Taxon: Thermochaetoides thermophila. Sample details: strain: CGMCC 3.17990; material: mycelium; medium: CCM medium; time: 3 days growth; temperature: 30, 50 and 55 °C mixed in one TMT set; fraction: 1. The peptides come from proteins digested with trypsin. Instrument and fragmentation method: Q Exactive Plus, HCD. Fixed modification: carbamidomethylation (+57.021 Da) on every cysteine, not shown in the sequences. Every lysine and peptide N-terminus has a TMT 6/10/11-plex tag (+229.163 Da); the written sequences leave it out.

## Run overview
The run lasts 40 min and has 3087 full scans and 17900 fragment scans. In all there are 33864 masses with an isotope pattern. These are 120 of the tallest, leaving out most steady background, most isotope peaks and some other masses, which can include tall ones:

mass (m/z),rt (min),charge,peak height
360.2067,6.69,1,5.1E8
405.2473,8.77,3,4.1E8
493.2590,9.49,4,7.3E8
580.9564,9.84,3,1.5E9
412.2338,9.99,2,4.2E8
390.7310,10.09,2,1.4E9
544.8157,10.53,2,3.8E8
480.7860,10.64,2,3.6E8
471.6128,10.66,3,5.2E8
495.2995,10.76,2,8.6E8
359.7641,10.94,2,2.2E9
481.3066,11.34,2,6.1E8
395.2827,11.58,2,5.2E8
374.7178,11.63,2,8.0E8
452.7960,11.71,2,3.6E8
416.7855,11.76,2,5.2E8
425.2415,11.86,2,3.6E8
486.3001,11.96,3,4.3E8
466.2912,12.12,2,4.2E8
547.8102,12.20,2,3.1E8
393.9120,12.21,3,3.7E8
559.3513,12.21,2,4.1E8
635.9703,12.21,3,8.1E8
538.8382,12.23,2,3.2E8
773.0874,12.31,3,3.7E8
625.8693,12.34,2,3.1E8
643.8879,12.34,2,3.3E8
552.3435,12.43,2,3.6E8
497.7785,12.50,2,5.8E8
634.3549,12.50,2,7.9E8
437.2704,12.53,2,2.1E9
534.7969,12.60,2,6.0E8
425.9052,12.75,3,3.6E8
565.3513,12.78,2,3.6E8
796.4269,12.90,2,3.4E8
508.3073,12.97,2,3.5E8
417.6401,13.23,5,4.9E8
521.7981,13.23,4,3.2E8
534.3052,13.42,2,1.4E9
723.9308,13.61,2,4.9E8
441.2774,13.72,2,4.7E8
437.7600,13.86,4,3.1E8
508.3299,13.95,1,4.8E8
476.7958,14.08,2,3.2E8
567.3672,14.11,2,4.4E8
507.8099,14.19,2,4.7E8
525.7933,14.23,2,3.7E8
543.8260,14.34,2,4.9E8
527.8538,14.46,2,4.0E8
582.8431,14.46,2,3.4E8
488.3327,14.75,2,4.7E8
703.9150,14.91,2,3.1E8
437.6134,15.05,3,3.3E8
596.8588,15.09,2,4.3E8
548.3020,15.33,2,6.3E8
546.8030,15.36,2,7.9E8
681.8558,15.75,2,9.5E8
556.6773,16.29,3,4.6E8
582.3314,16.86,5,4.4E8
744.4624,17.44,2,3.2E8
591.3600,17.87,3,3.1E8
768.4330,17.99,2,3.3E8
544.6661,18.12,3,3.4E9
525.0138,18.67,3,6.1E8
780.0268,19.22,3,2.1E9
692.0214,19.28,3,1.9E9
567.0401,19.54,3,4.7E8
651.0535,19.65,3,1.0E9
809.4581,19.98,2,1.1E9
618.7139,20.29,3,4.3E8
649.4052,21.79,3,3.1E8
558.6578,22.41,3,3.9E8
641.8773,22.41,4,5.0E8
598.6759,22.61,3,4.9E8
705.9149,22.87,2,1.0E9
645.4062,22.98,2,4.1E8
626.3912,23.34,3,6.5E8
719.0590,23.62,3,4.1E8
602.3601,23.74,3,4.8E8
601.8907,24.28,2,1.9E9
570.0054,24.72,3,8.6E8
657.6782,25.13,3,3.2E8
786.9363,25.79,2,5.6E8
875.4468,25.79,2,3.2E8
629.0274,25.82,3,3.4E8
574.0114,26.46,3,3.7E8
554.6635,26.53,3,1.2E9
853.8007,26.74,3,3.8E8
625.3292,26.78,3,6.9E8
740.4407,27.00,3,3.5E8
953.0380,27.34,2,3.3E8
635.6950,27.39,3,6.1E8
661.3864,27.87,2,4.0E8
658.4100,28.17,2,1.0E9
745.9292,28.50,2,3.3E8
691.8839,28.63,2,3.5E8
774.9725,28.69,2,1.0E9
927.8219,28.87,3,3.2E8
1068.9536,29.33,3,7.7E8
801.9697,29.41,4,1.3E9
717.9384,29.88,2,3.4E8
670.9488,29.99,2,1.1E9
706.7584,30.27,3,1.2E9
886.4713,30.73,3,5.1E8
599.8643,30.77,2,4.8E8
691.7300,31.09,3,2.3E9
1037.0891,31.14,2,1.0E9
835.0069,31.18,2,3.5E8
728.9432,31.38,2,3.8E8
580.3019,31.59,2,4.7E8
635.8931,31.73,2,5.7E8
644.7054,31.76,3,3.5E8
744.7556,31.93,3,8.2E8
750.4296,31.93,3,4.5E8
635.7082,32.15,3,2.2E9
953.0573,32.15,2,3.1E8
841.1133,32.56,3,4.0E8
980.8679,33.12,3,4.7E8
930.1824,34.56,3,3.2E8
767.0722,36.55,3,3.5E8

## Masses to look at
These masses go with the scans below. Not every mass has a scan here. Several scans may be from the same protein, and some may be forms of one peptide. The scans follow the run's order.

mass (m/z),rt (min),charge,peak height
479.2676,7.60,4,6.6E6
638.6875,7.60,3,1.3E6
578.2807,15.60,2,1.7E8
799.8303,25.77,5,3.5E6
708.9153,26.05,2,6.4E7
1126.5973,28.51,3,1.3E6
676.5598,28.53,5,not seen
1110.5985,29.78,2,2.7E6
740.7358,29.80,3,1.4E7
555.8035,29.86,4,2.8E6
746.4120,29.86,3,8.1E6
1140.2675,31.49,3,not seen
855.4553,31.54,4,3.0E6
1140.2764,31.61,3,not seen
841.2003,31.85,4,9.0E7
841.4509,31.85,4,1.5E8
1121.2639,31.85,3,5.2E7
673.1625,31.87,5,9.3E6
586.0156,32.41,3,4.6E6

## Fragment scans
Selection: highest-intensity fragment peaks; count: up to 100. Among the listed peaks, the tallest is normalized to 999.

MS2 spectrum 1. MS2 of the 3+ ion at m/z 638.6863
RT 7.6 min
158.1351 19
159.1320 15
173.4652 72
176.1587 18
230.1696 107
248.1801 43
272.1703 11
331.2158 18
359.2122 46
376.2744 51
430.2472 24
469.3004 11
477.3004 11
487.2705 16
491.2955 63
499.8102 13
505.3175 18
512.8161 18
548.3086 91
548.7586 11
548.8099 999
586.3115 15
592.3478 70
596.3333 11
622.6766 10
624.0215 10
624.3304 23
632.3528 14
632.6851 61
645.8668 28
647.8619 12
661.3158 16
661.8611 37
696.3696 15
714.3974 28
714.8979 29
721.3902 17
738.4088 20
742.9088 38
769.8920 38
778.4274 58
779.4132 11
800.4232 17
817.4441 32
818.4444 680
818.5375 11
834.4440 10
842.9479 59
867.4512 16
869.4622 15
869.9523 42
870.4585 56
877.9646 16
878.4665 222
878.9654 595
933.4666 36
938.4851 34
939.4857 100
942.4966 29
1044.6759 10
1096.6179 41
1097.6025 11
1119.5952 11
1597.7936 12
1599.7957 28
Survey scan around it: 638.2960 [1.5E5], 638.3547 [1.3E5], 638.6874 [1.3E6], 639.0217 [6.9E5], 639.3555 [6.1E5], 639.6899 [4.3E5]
Possible sequences:
1) EAGHKDPESEK, probability 99%
Interpreted peaks:
mz,ion
376.2744,y1+
505.3175,y2+
592.3478,y3+
721.3902,y4+
818.4444,y5+
933.4666,y6+
645.8668,y7++
714.3974,y8++
742.9088,y9++
778.4274,y10++
359.2122,b1+
430.2472,b2+
487.2705,b3+
624.3304,b4+
491.2955,b5++
1096.6179,b6+
548.8099,b6++
661.8611,b8++
769.8920,b10++
696.3696,b9-H2O++
331.2158,a1+
596.3333,a4+
632.6851,precursor-H2O+++
230.1696,tag ion
714.8979,y8++ 13C

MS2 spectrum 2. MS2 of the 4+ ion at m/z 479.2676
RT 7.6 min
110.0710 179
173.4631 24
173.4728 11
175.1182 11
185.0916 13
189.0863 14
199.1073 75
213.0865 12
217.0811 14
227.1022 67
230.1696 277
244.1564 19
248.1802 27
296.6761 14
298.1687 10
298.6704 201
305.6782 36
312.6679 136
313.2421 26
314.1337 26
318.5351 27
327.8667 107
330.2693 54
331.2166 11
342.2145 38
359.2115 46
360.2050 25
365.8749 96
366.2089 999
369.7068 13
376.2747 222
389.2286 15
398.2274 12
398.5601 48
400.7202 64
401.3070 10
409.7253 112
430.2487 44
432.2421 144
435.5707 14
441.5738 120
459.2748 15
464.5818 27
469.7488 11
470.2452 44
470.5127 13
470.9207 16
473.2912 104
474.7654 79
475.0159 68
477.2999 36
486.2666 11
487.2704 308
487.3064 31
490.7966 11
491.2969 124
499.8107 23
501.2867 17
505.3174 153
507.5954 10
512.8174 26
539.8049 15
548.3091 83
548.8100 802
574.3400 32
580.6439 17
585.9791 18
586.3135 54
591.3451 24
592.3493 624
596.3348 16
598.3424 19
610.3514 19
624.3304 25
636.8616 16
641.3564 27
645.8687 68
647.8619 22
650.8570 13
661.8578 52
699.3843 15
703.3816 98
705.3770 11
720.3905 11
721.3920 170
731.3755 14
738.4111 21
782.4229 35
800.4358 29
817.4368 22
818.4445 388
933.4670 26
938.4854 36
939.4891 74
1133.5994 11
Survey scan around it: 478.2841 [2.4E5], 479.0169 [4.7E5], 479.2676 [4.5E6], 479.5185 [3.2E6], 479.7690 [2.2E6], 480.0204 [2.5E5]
Same neutral mass as scan 1, at another charge and at about the same time. Shared peaks include that scan's b8++, y1+, y2+, y3+, y4+, y5+, y6+ and y7++.
Possible sequences:
1) EAGHKDPESEK, probability 99%
Interpreted peaks:
mz,ion
376.2747,y1+
505.3174,y2+
592.3493,y3+
296.6761,y3++
721.3920,y4+
818.4445,y5+
409.7253,y5++
933.4670,y6+
645.8687,y7++
359.2115,b1+
430.2487,b2+
487.2704,b3+
624.3304,b4+
312.6679,b4++
491.2969,b5++
327.8667,b5+++
548.8100,b6++
366.2089,b6+++
398.5601,b7+++
661.8578,b8++
441.5738,b8+++
705.3770,b9++
487.3064,y2-H2O+
244.1564,y2-H2O++
574.3400,y3-H2O+
703.3816,y4-H2O+
800.4358,y5-H2O+
400.7202,y5-H2O++
636.8616,y7-H2O++
539.8049,b6-H2O++
331.2166,a1+
459.2748,a3+
596.3348,a4+
474.7654,precursor-H2O++++
475.0159,precursor-NH3++++
185.0916,int. DP-CO
189.0863,int. ES-CO
199.1073,int. PE-CO
213.0865,int. DP
217.0811,int. ES
227.1022,int. PE
314.1337,int. PES
473.2912,int. KD
610.3514,int. HKD
699.3843,int. KDPE
110.0710,immonium H
230.1696,tag ion

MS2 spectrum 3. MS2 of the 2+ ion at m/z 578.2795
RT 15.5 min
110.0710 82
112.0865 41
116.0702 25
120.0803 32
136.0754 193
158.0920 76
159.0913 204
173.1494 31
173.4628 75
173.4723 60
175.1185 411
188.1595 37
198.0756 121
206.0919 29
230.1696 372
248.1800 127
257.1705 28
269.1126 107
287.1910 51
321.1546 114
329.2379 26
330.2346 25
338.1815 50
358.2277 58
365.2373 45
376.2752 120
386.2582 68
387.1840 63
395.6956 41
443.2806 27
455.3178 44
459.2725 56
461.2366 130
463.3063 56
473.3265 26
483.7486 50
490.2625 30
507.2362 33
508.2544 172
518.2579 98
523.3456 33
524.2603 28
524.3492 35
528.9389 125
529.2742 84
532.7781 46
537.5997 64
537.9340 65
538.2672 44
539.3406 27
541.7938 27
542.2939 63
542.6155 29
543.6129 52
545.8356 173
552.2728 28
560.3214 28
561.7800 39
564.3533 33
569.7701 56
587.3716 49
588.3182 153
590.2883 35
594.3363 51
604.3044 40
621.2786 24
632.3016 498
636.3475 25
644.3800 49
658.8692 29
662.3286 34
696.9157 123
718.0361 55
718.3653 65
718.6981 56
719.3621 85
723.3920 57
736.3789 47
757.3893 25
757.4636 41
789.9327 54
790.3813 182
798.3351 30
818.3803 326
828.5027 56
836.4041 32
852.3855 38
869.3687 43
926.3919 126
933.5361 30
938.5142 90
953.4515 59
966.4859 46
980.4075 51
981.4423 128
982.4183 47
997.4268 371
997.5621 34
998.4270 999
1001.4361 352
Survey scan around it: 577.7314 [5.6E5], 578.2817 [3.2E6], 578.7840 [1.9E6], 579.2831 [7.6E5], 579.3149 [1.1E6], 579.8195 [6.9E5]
Possible sequences:
1) GACNWYR, probability 99%
Interpreted peaks:
mz,ion
175.1185,y1+
338.1815,y2+
524.2603,y3+
798.3351,y5+
869.3687,y6+
287.1910,b1+
358.2277,b2+
518.2579,b3+
632.3016,b4+
818.3803,b5+
981.4423,b6+
158.0920,y1-NH3+
321.1546,y2-NH3+
507.2362,y3-NH3+
621.2786,y4-NH3+
330.2346,a2+
490.2625,a3+
604.3044,a4+
790.3813,a5+
953.4515,a6+
569.7701,precursor-NH3++
112.0865,immonium R-NH3
136.0754,immonium Y
159.0913,immonium W
230.1696,tag ion

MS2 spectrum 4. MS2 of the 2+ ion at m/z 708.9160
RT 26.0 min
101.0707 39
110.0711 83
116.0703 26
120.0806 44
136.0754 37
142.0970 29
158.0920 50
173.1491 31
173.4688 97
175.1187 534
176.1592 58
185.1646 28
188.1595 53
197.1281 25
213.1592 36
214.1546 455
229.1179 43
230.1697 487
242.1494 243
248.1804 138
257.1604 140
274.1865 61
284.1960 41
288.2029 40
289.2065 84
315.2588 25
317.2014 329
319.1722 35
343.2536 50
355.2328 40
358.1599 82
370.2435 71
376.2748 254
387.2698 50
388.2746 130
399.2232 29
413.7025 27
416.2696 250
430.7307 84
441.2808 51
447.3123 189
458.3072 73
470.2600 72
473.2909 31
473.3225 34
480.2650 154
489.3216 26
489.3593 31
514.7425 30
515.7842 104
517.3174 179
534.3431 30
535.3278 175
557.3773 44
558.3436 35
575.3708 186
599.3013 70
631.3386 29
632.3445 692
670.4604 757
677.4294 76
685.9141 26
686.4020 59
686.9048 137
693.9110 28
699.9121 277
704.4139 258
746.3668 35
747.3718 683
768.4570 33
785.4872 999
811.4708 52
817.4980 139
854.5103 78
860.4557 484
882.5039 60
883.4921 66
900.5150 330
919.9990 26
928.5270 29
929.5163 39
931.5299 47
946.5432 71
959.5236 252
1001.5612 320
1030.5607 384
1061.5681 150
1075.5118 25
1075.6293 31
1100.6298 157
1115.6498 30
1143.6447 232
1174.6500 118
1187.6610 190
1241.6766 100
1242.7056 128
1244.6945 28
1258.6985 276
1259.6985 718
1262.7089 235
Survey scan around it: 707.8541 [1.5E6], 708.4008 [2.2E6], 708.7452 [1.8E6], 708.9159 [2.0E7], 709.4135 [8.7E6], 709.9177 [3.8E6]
Possible sequences:
1) SVTN[+0.9840]DLVALVR, probability 99%
Interpreted peaks:
mz,ion
175.1187,y1+
274.1865,y2+
387.2698,y3+
458.3072,y4+
557.3773,y5+
670.4604,y6+
785.4872,y7+
900.5150,y8+
1001.5612,y9+
1100.6298,y10+
317.2014,b1+
416.2696,b2+
517.3174,b3+
632.3445,b4+
747.3718,b5+
860.4557,b6+
959.5236,b7+
1030.5607,b8+
1143.6447,b9+
1242.7056,b10+
158.0920,y1-NH3+
257.1604,y2-NH3+
370.2435,y3-NH3+
441.2808,y4-NH3+
768.4570,y7-NH3+
882.5039,y8-H2O+
883.4921,y8-NH3+
289.2065,a1+
388.2746,a2+
489.3216,a3+
931.5299,a7+
1115.6498,a9+
699.9121,precursor-H2O++
185.1646,int. LV-CO
213.1592,int. LV
229.1179,int. DL
284.1960,int. LVA
399.2232,int. DLVA
230.1697,tag ion

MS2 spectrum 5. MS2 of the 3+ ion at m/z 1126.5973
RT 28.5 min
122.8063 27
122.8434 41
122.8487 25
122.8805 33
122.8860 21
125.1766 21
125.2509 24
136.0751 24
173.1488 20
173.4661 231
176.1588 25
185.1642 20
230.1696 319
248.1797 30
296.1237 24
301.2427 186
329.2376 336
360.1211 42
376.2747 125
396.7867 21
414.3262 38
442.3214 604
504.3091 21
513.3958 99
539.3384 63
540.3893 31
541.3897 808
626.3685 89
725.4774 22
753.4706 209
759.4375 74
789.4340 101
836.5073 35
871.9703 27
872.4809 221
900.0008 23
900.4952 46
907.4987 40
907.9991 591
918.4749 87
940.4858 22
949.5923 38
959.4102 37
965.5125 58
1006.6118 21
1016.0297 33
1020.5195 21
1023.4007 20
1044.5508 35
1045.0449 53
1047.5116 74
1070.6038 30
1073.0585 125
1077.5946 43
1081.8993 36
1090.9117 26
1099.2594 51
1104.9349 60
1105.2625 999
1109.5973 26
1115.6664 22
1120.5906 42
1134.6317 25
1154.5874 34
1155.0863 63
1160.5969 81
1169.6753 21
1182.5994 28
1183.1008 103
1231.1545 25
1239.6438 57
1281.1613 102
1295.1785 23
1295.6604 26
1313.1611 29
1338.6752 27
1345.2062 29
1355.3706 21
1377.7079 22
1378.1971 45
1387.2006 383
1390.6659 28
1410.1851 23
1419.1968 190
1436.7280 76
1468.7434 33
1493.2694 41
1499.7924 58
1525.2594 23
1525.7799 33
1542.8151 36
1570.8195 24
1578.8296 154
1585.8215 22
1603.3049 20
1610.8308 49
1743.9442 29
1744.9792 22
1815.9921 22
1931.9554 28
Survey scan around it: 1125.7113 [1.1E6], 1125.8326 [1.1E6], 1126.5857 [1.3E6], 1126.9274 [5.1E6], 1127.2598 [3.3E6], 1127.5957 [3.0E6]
Possible sequences:
1) VIVPDM[+15.9949]LGYGGTDAPEKLEEYSYK, probability 99%
Interpreted peaks:
mz,ion
376.2747,y1+
539.3384,y2+
626.3685,y3+
789.4340,y4+
918.4749,y5+
1047.5116,y6+
1160.5969,y7+
759.4375,y8++
1743.9442,y10+
872.4809,y10++
907.9991,y11++
965.5125,y12++
1016.0297,y13++
1044.5508,y14++
1073.0585,y15++
1154.5874,y16++
1183.1008,y17++
1239.6438,y18++
1313.1611,y19++
1419.1968,y21++
1468.7434,y22++
1525.2594,y23++
329.2376,b1+
442.3214,b2+
541.3897,b3+
753.4706,b5+
900.4952,b6+
1070.6038,b8+
1109.5973,b17++
1295.1785,b20++
1281.1613,y19-CH4SO++
1387.2006,y21-CH4SO++
1410.1851,y21-H2O++
1436.7280,y22-CH4SO++
1493.2694,y23-CH4SO++
836.5073,b6-CH4SO+
949.5923,b7-CH4SO+
1006.6118,b8-CH4SO+
1169.6753,b9-CH4SO+
1499.7924,b13-CH4SO+
1570.8195,b14-CH4SO+
301.2427,a1+
414.3262,a2+
513.3958,a3+
725.4774,a5+
1105.2625,precursor-CH4SO+++
1120.5906,precursor-H2O+++
360.1211,int. PDM[+15.9949]
136.0751,immonium Y
230.1696,tag ion
1045.0449,y14++ 13C
1155.0863,y16++ 13C

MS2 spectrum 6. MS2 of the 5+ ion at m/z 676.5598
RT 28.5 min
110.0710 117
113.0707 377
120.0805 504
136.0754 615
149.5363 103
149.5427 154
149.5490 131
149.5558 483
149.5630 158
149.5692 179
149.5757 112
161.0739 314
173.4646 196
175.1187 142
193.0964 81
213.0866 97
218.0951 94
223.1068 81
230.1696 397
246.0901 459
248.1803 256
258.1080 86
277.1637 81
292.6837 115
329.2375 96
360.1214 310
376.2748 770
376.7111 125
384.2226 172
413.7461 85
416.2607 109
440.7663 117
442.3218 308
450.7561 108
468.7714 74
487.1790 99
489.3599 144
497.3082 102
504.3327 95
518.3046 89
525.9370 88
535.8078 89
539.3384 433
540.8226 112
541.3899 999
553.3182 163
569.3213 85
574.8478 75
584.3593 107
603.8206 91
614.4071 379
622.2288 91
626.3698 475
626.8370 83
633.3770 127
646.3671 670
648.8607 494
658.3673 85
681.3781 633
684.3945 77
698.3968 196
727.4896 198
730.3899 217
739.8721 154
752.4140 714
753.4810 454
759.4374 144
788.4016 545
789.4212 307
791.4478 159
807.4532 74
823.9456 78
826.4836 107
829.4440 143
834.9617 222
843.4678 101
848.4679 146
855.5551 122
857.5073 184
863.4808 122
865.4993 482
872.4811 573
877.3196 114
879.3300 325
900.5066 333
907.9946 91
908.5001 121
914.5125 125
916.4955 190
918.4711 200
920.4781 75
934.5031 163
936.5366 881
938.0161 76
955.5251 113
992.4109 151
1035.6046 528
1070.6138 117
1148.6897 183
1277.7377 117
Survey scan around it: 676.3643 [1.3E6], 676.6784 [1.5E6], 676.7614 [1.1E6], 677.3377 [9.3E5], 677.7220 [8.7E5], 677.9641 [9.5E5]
Possible sequences:
1) VIVPDM[+15.9949]LGYGGTDAPEKLEEYSYK as its M+1 isotope, probability 99%
Interpreted peaks:
mz,ion
376.2748,y1+
539.3384,y2+
626.3698,y3+
789.4212,y4+
918.4711,y5+
759.4374,y8++
823.9456,y9++
872.4811,y10++
907.9946,y11++
329.2375,b1+
442.3218,b2+
541.3899,b3+
753.4810,b5+
900.5066,b6+
1070.6138,b8+
863.4808,y10-H2O++
360.1214,int. PDM[+15.9949]
584.3593,int. PEK
826.4836,int. PEKLE
955.5251,int. PEKLEE
136.0754,immonium Y
230.1696,tag ion
908.5001,y11++ 13C

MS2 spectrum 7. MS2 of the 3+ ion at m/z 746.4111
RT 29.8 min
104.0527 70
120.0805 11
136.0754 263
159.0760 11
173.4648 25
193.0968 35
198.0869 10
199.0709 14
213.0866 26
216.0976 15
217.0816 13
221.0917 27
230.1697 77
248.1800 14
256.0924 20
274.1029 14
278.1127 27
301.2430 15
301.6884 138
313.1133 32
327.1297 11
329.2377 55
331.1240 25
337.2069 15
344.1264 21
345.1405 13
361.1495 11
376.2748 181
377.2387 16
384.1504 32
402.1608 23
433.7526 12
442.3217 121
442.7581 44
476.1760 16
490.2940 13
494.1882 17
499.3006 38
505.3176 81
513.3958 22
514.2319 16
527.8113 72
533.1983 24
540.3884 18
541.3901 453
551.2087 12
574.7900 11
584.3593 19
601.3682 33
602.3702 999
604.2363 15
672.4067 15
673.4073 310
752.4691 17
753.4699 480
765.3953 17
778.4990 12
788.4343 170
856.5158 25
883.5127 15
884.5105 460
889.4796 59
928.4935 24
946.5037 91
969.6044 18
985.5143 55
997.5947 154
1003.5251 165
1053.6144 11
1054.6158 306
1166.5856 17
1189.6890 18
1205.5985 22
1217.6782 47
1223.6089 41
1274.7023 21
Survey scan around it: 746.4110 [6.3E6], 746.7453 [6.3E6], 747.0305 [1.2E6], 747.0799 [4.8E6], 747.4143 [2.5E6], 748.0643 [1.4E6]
Possible sequences:
1) VIVPDM[+15.9949]LGYGGTDAPEK as its M+1 isotope, probability 90%
Interpreted peaks:
mz,ion
376.2748,y1+
505.3176,y2+
602.3702,y3+
301.6884,y3++
673.4073,y4+
337.2069,y4++
788.4343,y5+
889.4796,y6+
946.5037,y7+
1003.5251,y8+
1166.5856,y9+
1223.6089,y10+
329.2377,b1+
442.3217,b2+
541.3901,b3+
753.4699,b5+
584.3593,y3-H2O+
928.4935,y7-H2O+
985.5143,y8-H2O+
574.7900,y9-H2O++
1205.5985,y10-H2O+
301.2430,a1+
513.3958,a3+
159.0760,int. GT
193.0968,int. GY-CO
198.0869,int. GGT-H2O
199.0709,int. TD-H2O
213.0866,int. PD
216.0976,int. GGT
217.0816,int. TD
221.0917,int. GY
256.0924,int. GTD-H2O
274.1029,int. GTD
278.1127,int. GYG
331.1240,int. GGTD
345.1405,int. GTDA
104.0527,immonium M
136.0754,immonium Y
230.1697,tag ion

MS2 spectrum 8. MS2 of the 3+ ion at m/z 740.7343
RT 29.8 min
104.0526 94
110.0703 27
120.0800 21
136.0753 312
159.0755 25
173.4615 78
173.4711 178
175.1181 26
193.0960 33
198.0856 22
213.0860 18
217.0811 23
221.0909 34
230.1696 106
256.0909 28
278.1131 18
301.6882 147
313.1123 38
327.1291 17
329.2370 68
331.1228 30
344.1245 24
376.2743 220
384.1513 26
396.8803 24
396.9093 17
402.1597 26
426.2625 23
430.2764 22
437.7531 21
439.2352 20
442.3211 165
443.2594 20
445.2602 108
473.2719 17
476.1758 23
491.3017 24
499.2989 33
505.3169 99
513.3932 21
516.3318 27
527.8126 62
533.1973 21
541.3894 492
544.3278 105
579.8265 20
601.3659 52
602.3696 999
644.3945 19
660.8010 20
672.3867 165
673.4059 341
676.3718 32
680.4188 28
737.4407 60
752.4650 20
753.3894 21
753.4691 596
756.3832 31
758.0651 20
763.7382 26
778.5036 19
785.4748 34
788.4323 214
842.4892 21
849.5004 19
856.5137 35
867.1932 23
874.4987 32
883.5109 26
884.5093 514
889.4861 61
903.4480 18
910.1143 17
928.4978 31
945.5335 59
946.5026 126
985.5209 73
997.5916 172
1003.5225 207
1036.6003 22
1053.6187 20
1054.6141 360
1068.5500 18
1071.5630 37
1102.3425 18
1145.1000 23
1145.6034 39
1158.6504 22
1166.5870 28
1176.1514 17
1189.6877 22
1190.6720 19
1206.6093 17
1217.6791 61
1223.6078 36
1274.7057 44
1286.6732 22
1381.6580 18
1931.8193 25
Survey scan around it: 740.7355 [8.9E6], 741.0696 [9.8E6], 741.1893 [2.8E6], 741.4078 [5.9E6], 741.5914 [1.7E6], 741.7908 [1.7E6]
Compared with scan 5, this peptide measures about 1157.59 Da lighter. Shared peaks include scan 5's b1+, b2+, b3+, b5+ and y1+.
Possible sequences:
1) VIVPDMLGYGGTDAPEK, probability 99%
Interpreted peaks:
mz,ion
376.2743,y1+
505.3169,y2+
602.3696,y3+
301.6882,y3++
673.4059,y4+
788.4323,y5+
889.4861,y6+
946.5026,y7+
1003.5225,y8+
1166.5870,y9+
1223.6078,y10+
329.2370,b1+
442.3211,b2+
541.3894,b3+
753.4691,b5+
884.5093,b6+
997.5916,b7+
1054.6141,b8+
1217.6791,b9+
1274.7057,b10+
928.4978,y7-H2O+
985.5209,y8-H2O+
1036.6003,b8-H2O+
513.3932,a3+
856.5137,a6+
1189.6877,a9+
159.0755,int. GT
193.0960,int. GY-CO
213.0860,int. PD
217.0811,int. TD
221.0909,int. GY
278.1131,int. GYG
331.1228,int. GGTD
344.1245,int. PDM
104.0526,immonium M
136.0753,immonium Y
230.1696,tag ion

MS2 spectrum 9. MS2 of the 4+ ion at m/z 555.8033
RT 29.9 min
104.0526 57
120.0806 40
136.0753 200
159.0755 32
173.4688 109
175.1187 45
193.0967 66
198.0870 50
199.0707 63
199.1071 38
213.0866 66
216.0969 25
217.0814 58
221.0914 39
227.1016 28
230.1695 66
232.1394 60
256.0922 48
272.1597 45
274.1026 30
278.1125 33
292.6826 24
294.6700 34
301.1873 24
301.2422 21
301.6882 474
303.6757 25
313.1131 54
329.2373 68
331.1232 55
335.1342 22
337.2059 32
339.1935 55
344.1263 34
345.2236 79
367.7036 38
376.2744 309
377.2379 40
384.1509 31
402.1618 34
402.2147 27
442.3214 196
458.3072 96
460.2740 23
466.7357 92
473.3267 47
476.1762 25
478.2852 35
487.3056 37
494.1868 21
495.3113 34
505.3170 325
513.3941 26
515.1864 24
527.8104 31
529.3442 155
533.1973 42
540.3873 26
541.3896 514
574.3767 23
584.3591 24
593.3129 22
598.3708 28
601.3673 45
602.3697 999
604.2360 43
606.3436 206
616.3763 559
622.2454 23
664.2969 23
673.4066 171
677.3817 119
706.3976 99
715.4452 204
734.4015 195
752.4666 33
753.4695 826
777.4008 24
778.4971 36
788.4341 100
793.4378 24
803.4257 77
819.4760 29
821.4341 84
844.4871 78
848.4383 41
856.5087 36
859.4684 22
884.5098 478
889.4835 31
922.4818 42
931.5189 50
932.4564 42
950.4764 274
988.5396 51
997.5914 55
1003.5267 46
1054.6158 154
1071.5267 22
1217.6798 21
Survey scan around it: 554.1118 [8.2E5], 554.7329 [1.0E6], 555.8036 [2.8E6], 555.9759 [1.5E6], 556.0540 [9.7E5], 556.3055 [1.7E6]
Same neutral mass as scan 8, at another charge and at about the same time. Shared peaks include scan 8's y1+, y2+, y3+, y3++, y4+, y5+, y6+ and y8+.
Possible sequences:
1) VIVPDMLGYGGTDAPEK, probability 99%
Interpreted peaks:
mz,ion
376.2744,y1+
505.3170,y2+
602.3697,y3+
301.6882,y3++
673.4066,y4+
337.2059,y4++
788.4341,y5+
889.4835,y6+
1003.5267,y8+
329.2373,b1+
442.3214,b2+
541.3896,b3+
753.4695,b5+
884.5098,b6+
997.5914,b7+
1054.6158,b8+
1217.6798,b9+
487.3056,y2-H2O+
584.3591,y3-H2O+
292.6826,y3-H2O++
301.2422,a1+
513.3941,a3+
856.5087,a6+
159.0755,int. GT
193.0967,int. GY-CO
198.0870,int. GGT-H2O
199.0707,int. TD-H2O
199.1071,int. PE-CO
213.0866,int. PD
216.0969,int. GGT
217.0814,int. TD
221.0914,int. GY
227.1016,int. PE
256.0922,int. GTD-H2O
274.1026,int. GTD
278.1125,int. GYG
331.1232,int. GGTD
335.1342,int. GYGG
344.1263,int. PDM
104.0526,immonium M
136.0753,immonium Y
230.1695,tag ion

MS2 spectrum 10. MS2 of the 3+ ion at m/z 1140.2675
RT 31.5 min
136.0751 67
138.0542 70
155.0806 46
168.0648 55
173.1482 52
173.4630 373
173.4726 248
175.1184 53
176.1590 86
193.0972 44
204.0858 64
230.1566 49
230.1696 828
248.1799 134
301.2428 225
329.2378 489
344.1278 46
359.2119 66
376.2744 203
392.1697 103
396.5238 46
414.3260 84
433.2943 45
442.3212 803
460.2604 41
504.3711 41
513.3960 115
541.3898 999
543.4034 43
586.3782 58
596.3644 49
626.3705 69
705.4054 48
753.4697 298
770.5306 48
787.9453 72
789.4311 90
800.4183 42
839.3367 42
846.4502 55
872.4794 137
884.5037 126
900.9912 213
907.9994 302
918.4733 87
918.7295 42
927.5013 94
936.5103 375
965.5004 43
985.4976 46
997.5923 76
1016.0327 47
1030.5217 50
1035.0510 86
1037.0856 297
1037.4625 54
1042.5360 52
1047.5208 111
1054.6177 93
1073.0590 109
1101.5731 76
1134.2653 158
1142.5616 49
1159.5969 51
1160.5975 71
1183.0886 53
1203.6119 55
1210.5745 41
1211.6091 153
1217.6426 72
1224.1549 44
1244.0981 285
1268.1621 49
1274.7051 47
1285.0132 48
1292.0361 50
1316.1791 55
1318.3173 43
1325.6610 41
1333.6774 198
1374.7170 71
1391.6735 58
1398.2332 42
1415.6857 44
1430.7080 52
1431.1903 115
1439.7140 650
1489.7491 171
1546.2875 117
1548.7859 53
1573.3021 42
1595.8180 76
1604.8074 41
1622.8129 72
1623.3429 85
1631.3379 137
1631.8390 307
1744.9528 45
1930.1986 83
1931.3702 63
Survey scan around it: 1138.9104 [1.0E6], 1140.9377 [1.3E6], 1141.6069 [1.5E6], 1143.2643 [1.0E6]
Possible sequences: no confident match

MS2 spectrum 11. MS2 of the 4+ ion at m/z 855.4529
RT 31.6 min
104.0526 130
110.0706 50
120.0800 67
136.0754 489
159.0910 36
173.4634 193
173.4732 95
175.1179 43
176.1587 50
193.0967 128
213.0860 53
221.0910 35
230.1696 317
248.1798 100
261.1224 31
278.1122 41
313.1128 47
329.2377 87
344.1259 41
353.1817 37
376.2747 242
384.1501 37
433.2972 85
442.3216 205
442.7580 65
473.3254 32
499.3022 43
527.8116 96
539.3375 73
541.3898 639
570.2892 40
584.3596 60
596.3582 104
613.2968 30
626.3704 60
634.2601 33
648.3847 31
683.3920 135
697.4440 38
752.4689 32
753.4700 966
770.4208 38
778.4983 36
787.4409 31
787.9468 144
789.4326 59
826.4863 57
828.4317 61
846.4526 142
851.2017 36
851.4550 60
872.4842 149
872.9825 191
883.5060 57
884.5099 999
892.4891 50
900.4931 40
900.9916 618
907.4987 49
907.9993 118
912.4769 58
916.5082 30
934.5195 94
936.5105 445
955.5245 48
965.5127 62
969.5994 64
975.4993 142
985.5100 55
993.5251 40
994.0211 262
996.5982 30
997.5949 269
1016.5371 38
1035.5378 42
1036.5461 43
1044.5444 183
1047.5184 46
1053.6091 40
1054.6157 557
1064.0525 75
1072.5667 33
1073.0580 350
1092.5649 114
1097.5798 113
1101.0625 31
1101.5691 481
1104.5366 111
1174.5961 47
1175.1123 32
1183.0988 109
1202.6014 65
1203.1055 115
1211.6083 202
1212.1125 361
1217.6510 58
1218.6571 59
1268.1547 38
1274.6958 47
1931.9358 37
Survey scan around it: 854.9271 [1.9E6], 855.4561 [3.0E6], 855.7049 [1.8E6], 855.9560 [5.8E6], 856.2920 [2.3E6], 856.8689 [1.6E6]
Possible sequences: not identified

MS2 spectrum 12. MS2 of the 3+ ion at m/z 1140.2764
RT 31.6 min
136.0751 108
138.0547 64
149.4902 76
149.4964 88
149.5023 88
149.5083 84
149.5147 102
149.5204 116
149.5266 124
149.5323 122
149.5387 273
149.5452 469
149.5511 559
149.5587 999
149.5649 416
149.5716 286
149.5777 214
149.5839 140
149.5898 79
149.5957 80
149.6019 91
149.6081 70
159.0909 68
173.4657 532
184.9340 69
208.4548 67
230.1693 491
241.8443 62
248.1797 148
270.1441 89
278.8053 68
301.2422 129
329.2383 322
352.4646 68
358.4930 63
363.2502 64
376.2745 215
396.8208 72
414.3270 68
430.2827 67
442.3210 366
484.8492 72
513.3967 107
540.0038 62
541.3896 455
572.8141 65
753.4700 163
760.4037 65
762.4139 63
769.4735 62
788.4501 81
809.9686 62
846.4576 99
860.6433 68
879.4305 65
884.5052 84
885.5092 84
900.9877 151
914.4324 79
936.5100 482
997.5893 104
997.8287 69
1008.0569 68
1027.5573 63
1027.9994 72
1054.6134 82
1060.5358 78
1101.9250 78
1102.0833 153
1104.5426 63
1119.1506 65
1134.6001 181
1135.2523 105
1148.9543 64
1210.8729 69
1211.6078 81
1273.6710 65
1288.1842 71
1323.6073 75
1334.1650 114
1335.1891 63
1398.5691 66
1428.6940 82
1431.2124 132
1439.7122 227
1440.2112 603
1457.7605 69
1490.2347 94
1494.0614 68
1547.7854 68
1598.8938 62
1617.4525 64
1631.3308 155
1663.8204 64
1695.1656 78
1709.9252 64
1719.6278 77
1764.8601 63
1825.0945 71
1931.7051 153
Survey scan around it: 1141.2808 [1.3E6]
Possible sequences: not identified

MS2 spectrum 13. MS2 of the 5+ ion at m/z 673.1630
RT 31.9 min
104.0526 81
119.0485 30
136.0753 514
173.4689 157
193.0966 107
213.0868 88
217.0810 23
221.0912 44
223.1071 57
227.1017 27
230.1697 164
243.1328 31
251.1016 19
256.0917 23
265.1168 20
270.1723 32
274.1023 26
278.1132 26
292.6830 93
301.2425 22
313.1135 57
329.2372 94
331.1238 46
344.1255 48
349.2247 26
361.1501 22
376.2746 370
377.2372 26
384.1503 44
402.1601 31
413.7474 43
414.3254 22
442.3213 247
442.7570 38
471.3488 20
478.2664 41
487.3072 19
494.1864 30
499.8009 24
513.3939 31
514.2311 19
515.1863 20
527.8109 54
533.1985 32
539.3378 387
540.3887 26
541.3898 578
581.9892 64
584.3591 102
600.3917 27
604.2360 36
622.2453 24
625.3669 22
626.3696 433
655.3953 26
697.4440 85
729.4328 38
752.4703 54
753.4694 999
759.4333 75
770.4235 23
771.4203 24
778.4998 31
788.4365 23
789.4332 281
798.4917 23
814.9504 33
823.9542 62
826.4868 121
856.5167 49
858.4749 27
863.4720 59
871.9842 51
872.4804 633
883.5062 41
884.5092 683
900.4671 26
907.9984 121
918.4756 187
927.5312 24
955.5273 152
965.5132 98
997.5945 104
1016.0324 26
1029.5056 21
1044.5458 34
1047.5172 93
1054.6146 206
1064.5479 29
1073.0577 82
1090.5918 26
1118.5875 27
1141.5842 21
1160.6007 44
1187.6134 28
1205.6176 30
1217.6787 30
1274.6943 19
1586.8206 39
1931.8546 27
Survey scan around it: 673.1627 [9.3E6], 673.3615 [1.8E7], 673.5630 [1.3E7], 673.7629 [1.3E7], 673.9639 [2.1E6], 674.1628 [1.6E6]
Relative to scan 5, the neutral mass is about 15.99 Da lighter. Recurring here: scan 5's y7+, y8++, y10++, y11++, y12++, y13++, y14++ and y15++. Shifted by that mass: that scan's b6+ to 884.5092, b8+ to 1054.6146.
Possible sequences:
1) VIVPDMLGYGGTDAPEKLEEYSYK, probability 99%
Interpreted peaks:
mz,ion
376.2746,y1+
539.3378,y2+
270.1723,y2++
626.3696,y3+
789.4332,y4+
918.4756,y5+
1047.5172,y6+
1160.6007,y7+
759.4333,y8++
823.9542,y9++
872.4804,y10++
581.9892,y10+++
907.9984,y11++
965.5132,y12++
1016.0324,y13++
1044.5458,y14++
1073.0577,y15++
329.2372,b1+
442.3213,b2+
541.3898,b3+
753.4694,b5+
884.5092,b6+
997.5945,b7+
1054.6146,b8+
1217.6787,b9+
1274.6943,b10+
771.4203,y4-H2O+
900.4671,y5-H2O+
1029.5056,y6-H2O+
814.9504,y9-H2O++
863.4720,y10-H2O++
1064.5479,y15-NH3++
301.2425,a1+
414.3254,a2+
513.3939,a3+
856.5167,a6+
193.0966,int. GY-CO
213.0868,int. PD
217.0810,int. TD
221.0912,int. GY
223.1071,int. YS-CO
227.1017,int. PE
243.1328,int. LE
251.1016,int. YS
256.0917,int. GTD-H2O
274.1023,int. GTD
278.1132,int. GYG
331.1238,int. GGTD
344.1255,int. PDM
471.3488,int. KL
487.3072,int. EK
514.2311,int. PDMLG
584.3591,int. PEK
600.3917,int. EKL
655.3953,int. APEK
697.4440,int. PEKL
729.4328,int. EKLE
826.4868,int. PEKLE
955.5273,int. PEKLEE
104.0526,immonium M
136.0753,immonium Y
230.1697,tag ion

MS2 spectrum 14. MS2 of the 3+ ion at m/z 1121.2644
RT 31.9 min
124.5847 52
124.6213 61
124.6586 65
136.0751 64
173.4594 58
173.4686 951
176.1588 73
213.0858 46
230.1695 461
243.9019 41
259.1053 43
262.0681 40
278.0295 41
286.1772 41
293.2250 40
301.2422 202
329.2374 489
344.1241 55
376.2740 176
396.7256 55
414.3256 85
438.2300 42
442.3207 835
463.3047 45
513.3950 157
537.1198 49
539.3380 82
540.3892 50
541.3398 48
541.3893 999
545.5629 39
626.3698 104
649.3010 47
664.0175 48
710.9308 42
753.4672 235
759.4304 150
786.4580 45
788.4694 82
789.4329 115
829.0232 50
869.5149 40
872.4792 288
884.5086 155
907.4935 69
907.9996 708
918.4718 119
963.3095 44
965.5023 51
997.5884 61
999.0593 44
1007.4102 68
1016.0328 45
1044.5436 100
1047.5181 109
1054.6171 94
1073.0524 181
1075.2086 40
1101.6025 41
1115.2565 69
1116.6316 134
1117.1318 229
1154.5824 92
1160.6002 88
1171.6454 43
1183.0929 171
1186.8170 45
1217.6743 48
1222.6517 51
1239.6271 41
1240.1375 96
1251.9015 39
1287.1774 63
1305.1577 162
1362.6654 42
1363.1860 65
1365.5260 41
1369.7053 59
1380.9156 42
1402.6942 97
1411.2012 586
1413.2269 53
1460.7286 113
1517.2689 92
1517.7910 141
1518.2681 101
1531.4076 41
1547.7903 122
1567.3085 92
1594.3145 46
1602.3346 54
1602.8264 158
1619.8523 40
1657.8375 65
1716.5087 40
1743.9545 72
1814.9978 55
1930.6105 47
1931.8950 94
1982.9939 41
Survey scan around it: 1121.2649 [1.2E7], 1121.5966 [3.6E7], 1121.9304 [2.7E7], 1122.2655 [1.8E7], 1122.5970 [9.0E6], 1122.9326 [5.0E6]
The same neutral mass as scan 13, in a different charge state and at about the same time. Recurring here: scan 13's y7+, y8++, y10++, y11++, y12++, y13++, y14++ and y15++.
Possible sequences:
1) VIVPDMLGYGGTDAPEKLEEYSYK, probability 99%
Interpreted peaks:
mz,ion
376.2740,y1+
539.3380,y2+
626.3698,y3+
789.4329,y4+
918.4718,y5+
1047.5181,y6+
1160.6002,y7+
759.4304,y8++
1743.9545,y10+
872.4792,y10++
1814.9978,y11+
907.9996,y11++
965.5023,y12++
1016.0328,y13++
1044.5436,y14++
1073.0524,y15++
1154.5824,y16++
1183.0929,y17++
1239.6271,y18++
1305.1577,y19++
1362.6654,y20++
1411.2012,y21++
1460.7286,y22++
1517.2689,y23++
329.2374,b1+
442.3207,b2+
541.3893,b3+
753.4672,b5+
884.5086,b6+
997.5884,b7+
1054.6171,b8+
1217.6743,b9+
1547.7903,b13+
1101.6025,b17++
1222.6517,b19++
1287.1774,b20++
1402.6942,y21-NH3++
301.2422,a1+
414.3256,a2+
513.3950,a3+
1115.2565,precursor-H2O+++
213.0858,int. PD
344.1241,int. PDM
136.0751,immonium Y
230.1695,tag ion
1240.1375,y18++ 13C

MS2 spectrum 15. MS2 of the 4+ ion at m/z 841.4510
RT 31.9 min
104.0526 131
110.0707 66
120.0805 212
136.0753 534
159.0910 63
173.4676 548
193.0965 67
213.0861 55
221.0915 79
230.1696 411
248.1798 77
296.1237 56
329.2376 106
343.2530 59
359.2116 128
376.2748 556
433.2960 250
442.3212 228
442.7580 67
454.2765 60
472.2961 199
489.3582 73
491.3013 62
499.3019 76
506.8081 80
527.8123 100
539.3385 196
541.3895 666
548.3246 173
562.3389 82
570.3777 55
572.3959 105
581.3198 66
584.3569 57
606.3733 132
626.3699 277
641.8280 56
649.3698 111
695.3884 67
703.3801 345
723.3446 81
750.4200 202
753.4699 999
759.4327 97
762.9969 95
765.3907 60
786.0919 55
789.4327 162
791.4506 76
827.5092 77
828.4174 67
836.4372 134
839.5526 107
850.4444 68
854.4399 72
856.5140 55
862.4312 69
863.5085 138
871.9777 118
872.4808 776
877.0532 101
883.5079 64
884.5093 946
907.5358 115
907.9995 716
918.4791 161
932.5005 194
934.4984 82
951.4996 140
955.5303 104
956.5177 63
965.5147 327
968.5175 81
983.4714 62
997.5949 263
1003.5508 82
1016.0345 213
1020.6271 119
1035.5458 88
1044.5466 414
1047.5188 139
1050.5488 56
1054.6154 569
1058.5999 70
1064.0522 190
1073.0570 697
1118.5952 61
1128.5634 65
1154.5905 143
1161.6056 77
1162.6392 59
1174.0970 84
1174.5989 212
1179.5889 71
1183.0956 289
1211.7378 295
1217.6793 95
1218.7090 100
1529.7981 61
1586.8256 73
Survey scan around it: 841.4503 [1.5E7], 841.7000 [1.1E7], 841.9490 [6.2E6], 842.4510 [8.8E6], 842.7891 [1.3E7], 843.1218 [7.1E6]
Possible sequences:
1) VIVPDMLGYGGTDAPEKLEEYSYK as its M+1 isotope, probability 99%
Interpreted peaks:
mz,ion
376.2748,y1+
539.3385,y2+
626.3699,y3+
789.4327,y4+
918.4791,y5+
1047.5188,y6+
759.4327,y8++
872.4808,y10++
907.9995,y11++
965.5147,y12++
1016.0345,y13++
1044.5466,y14++
1073.0570,y15++
1154.5905,y16++
1183.0956,y17++
329.2376,b1+
442.3212,b2+
541.3895,b3+
753.4699,b5+
884.5093,b6+
997.5949,b7+
1054.6154,b8+
1217.6793,b9+
1035.5458,y14-H2O++
1064.0522,y15-H2O++
1174.0970,y17-H2O++
856.5140,a6+
193.0965,int. GY-CO
213.0861,int. PD
221.0915,int. GY
584.3569,int. PEK
955.5303,int. PEKLEE
104.0526,immonium M
136.0753,immonium Y
230.1696,tag ion
1174.5989,y17-H2O++ 13C

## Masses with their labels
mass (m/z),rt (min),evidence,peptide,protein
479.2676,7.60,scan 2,EAGHKDPESEK,AB hydrolase-1 domain-containing protein (G0S5L4)
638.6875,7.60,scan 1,EAGHKDPESEK,AB hydrolase-1 domain-containing protein (G0S5L4)
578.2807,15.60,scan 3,GACNWYR,AB hydrolase-1 domain-containing protein (G0S5L4)
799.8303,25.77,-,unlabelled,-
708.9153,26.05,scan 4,SVTN[+0.9840]DLVALVR,AB hydrolase-1 domain-containing protein (G0S5L4)
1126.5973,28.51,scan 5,VIVPDM[+15.9949]LGYGGTDAPEKLEEYSYK,AB hydrolase-1 domain-containing protein (G0S5L4)
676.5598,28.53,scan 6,VIVPDM[+15.9949]LGYGGTDAPEKLEEYSYK as its M+1 isotope,AB hydrolase-1 domain-containing protein (G0S5L4)
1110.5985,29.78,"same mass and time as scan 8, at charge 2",VIVPDMLGYGGTDAPEK,AB hydrolase-1 domain-containing protein (G0S5L4)
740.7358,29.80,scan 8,VIVPDMLGYGGTDAPEK,AB hydrolase-1 domain-containing protein (G0S5L4)
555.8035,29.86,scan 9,VIVPDMLGYGGTDAPEK,AB hydrolase-1 domain-containing protein (G0S5L4)
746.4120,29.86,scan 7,VIVPDM[+15.9949]LGYGGTDAPEK as its M+1 isotope,AB hydrolase-1 domain-containing protein (G0S5L4)
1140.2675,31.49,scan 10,unlabelled,-
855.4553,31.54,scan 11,unlabelled,-
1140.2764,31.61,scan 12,unlabelled,-
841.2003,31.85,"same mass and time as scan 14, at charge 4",VIVPDMLGYGGTDAPEKLEEYSYK,AB hydrolase-1 domain-containing protein (G0S5L4)
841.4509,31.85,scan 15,VIVPDMLGYGGTDAPEKLEEYSYK as its M+1 isotope,AB hydrolase-1 domain-containing protein (G0S5L4)
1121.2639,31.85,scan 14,VIVPDMLGYGGTDAPEKLEEYSYK,AB hydrolase-1 domain-containing protein (G0S5L4)
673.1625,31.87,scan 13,VIVPDMLGYGGTDAPEKLEEYSYK,AB hydrolase-1 domain-containing protein (G0S5L4)
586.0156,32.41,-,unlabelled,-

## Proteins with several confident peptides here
- Scans 1, 2, 3, 4, 5, 6, 7, 8, 9, 13, 14 and 15: 5 peptides of AB hydrolase-1 domain-containing protein (CTHT_0024670, G0S5L4, Chaetomium thermophilum). These scans cover residues 135-169, 174-184 and 331-337 of its 428 residues.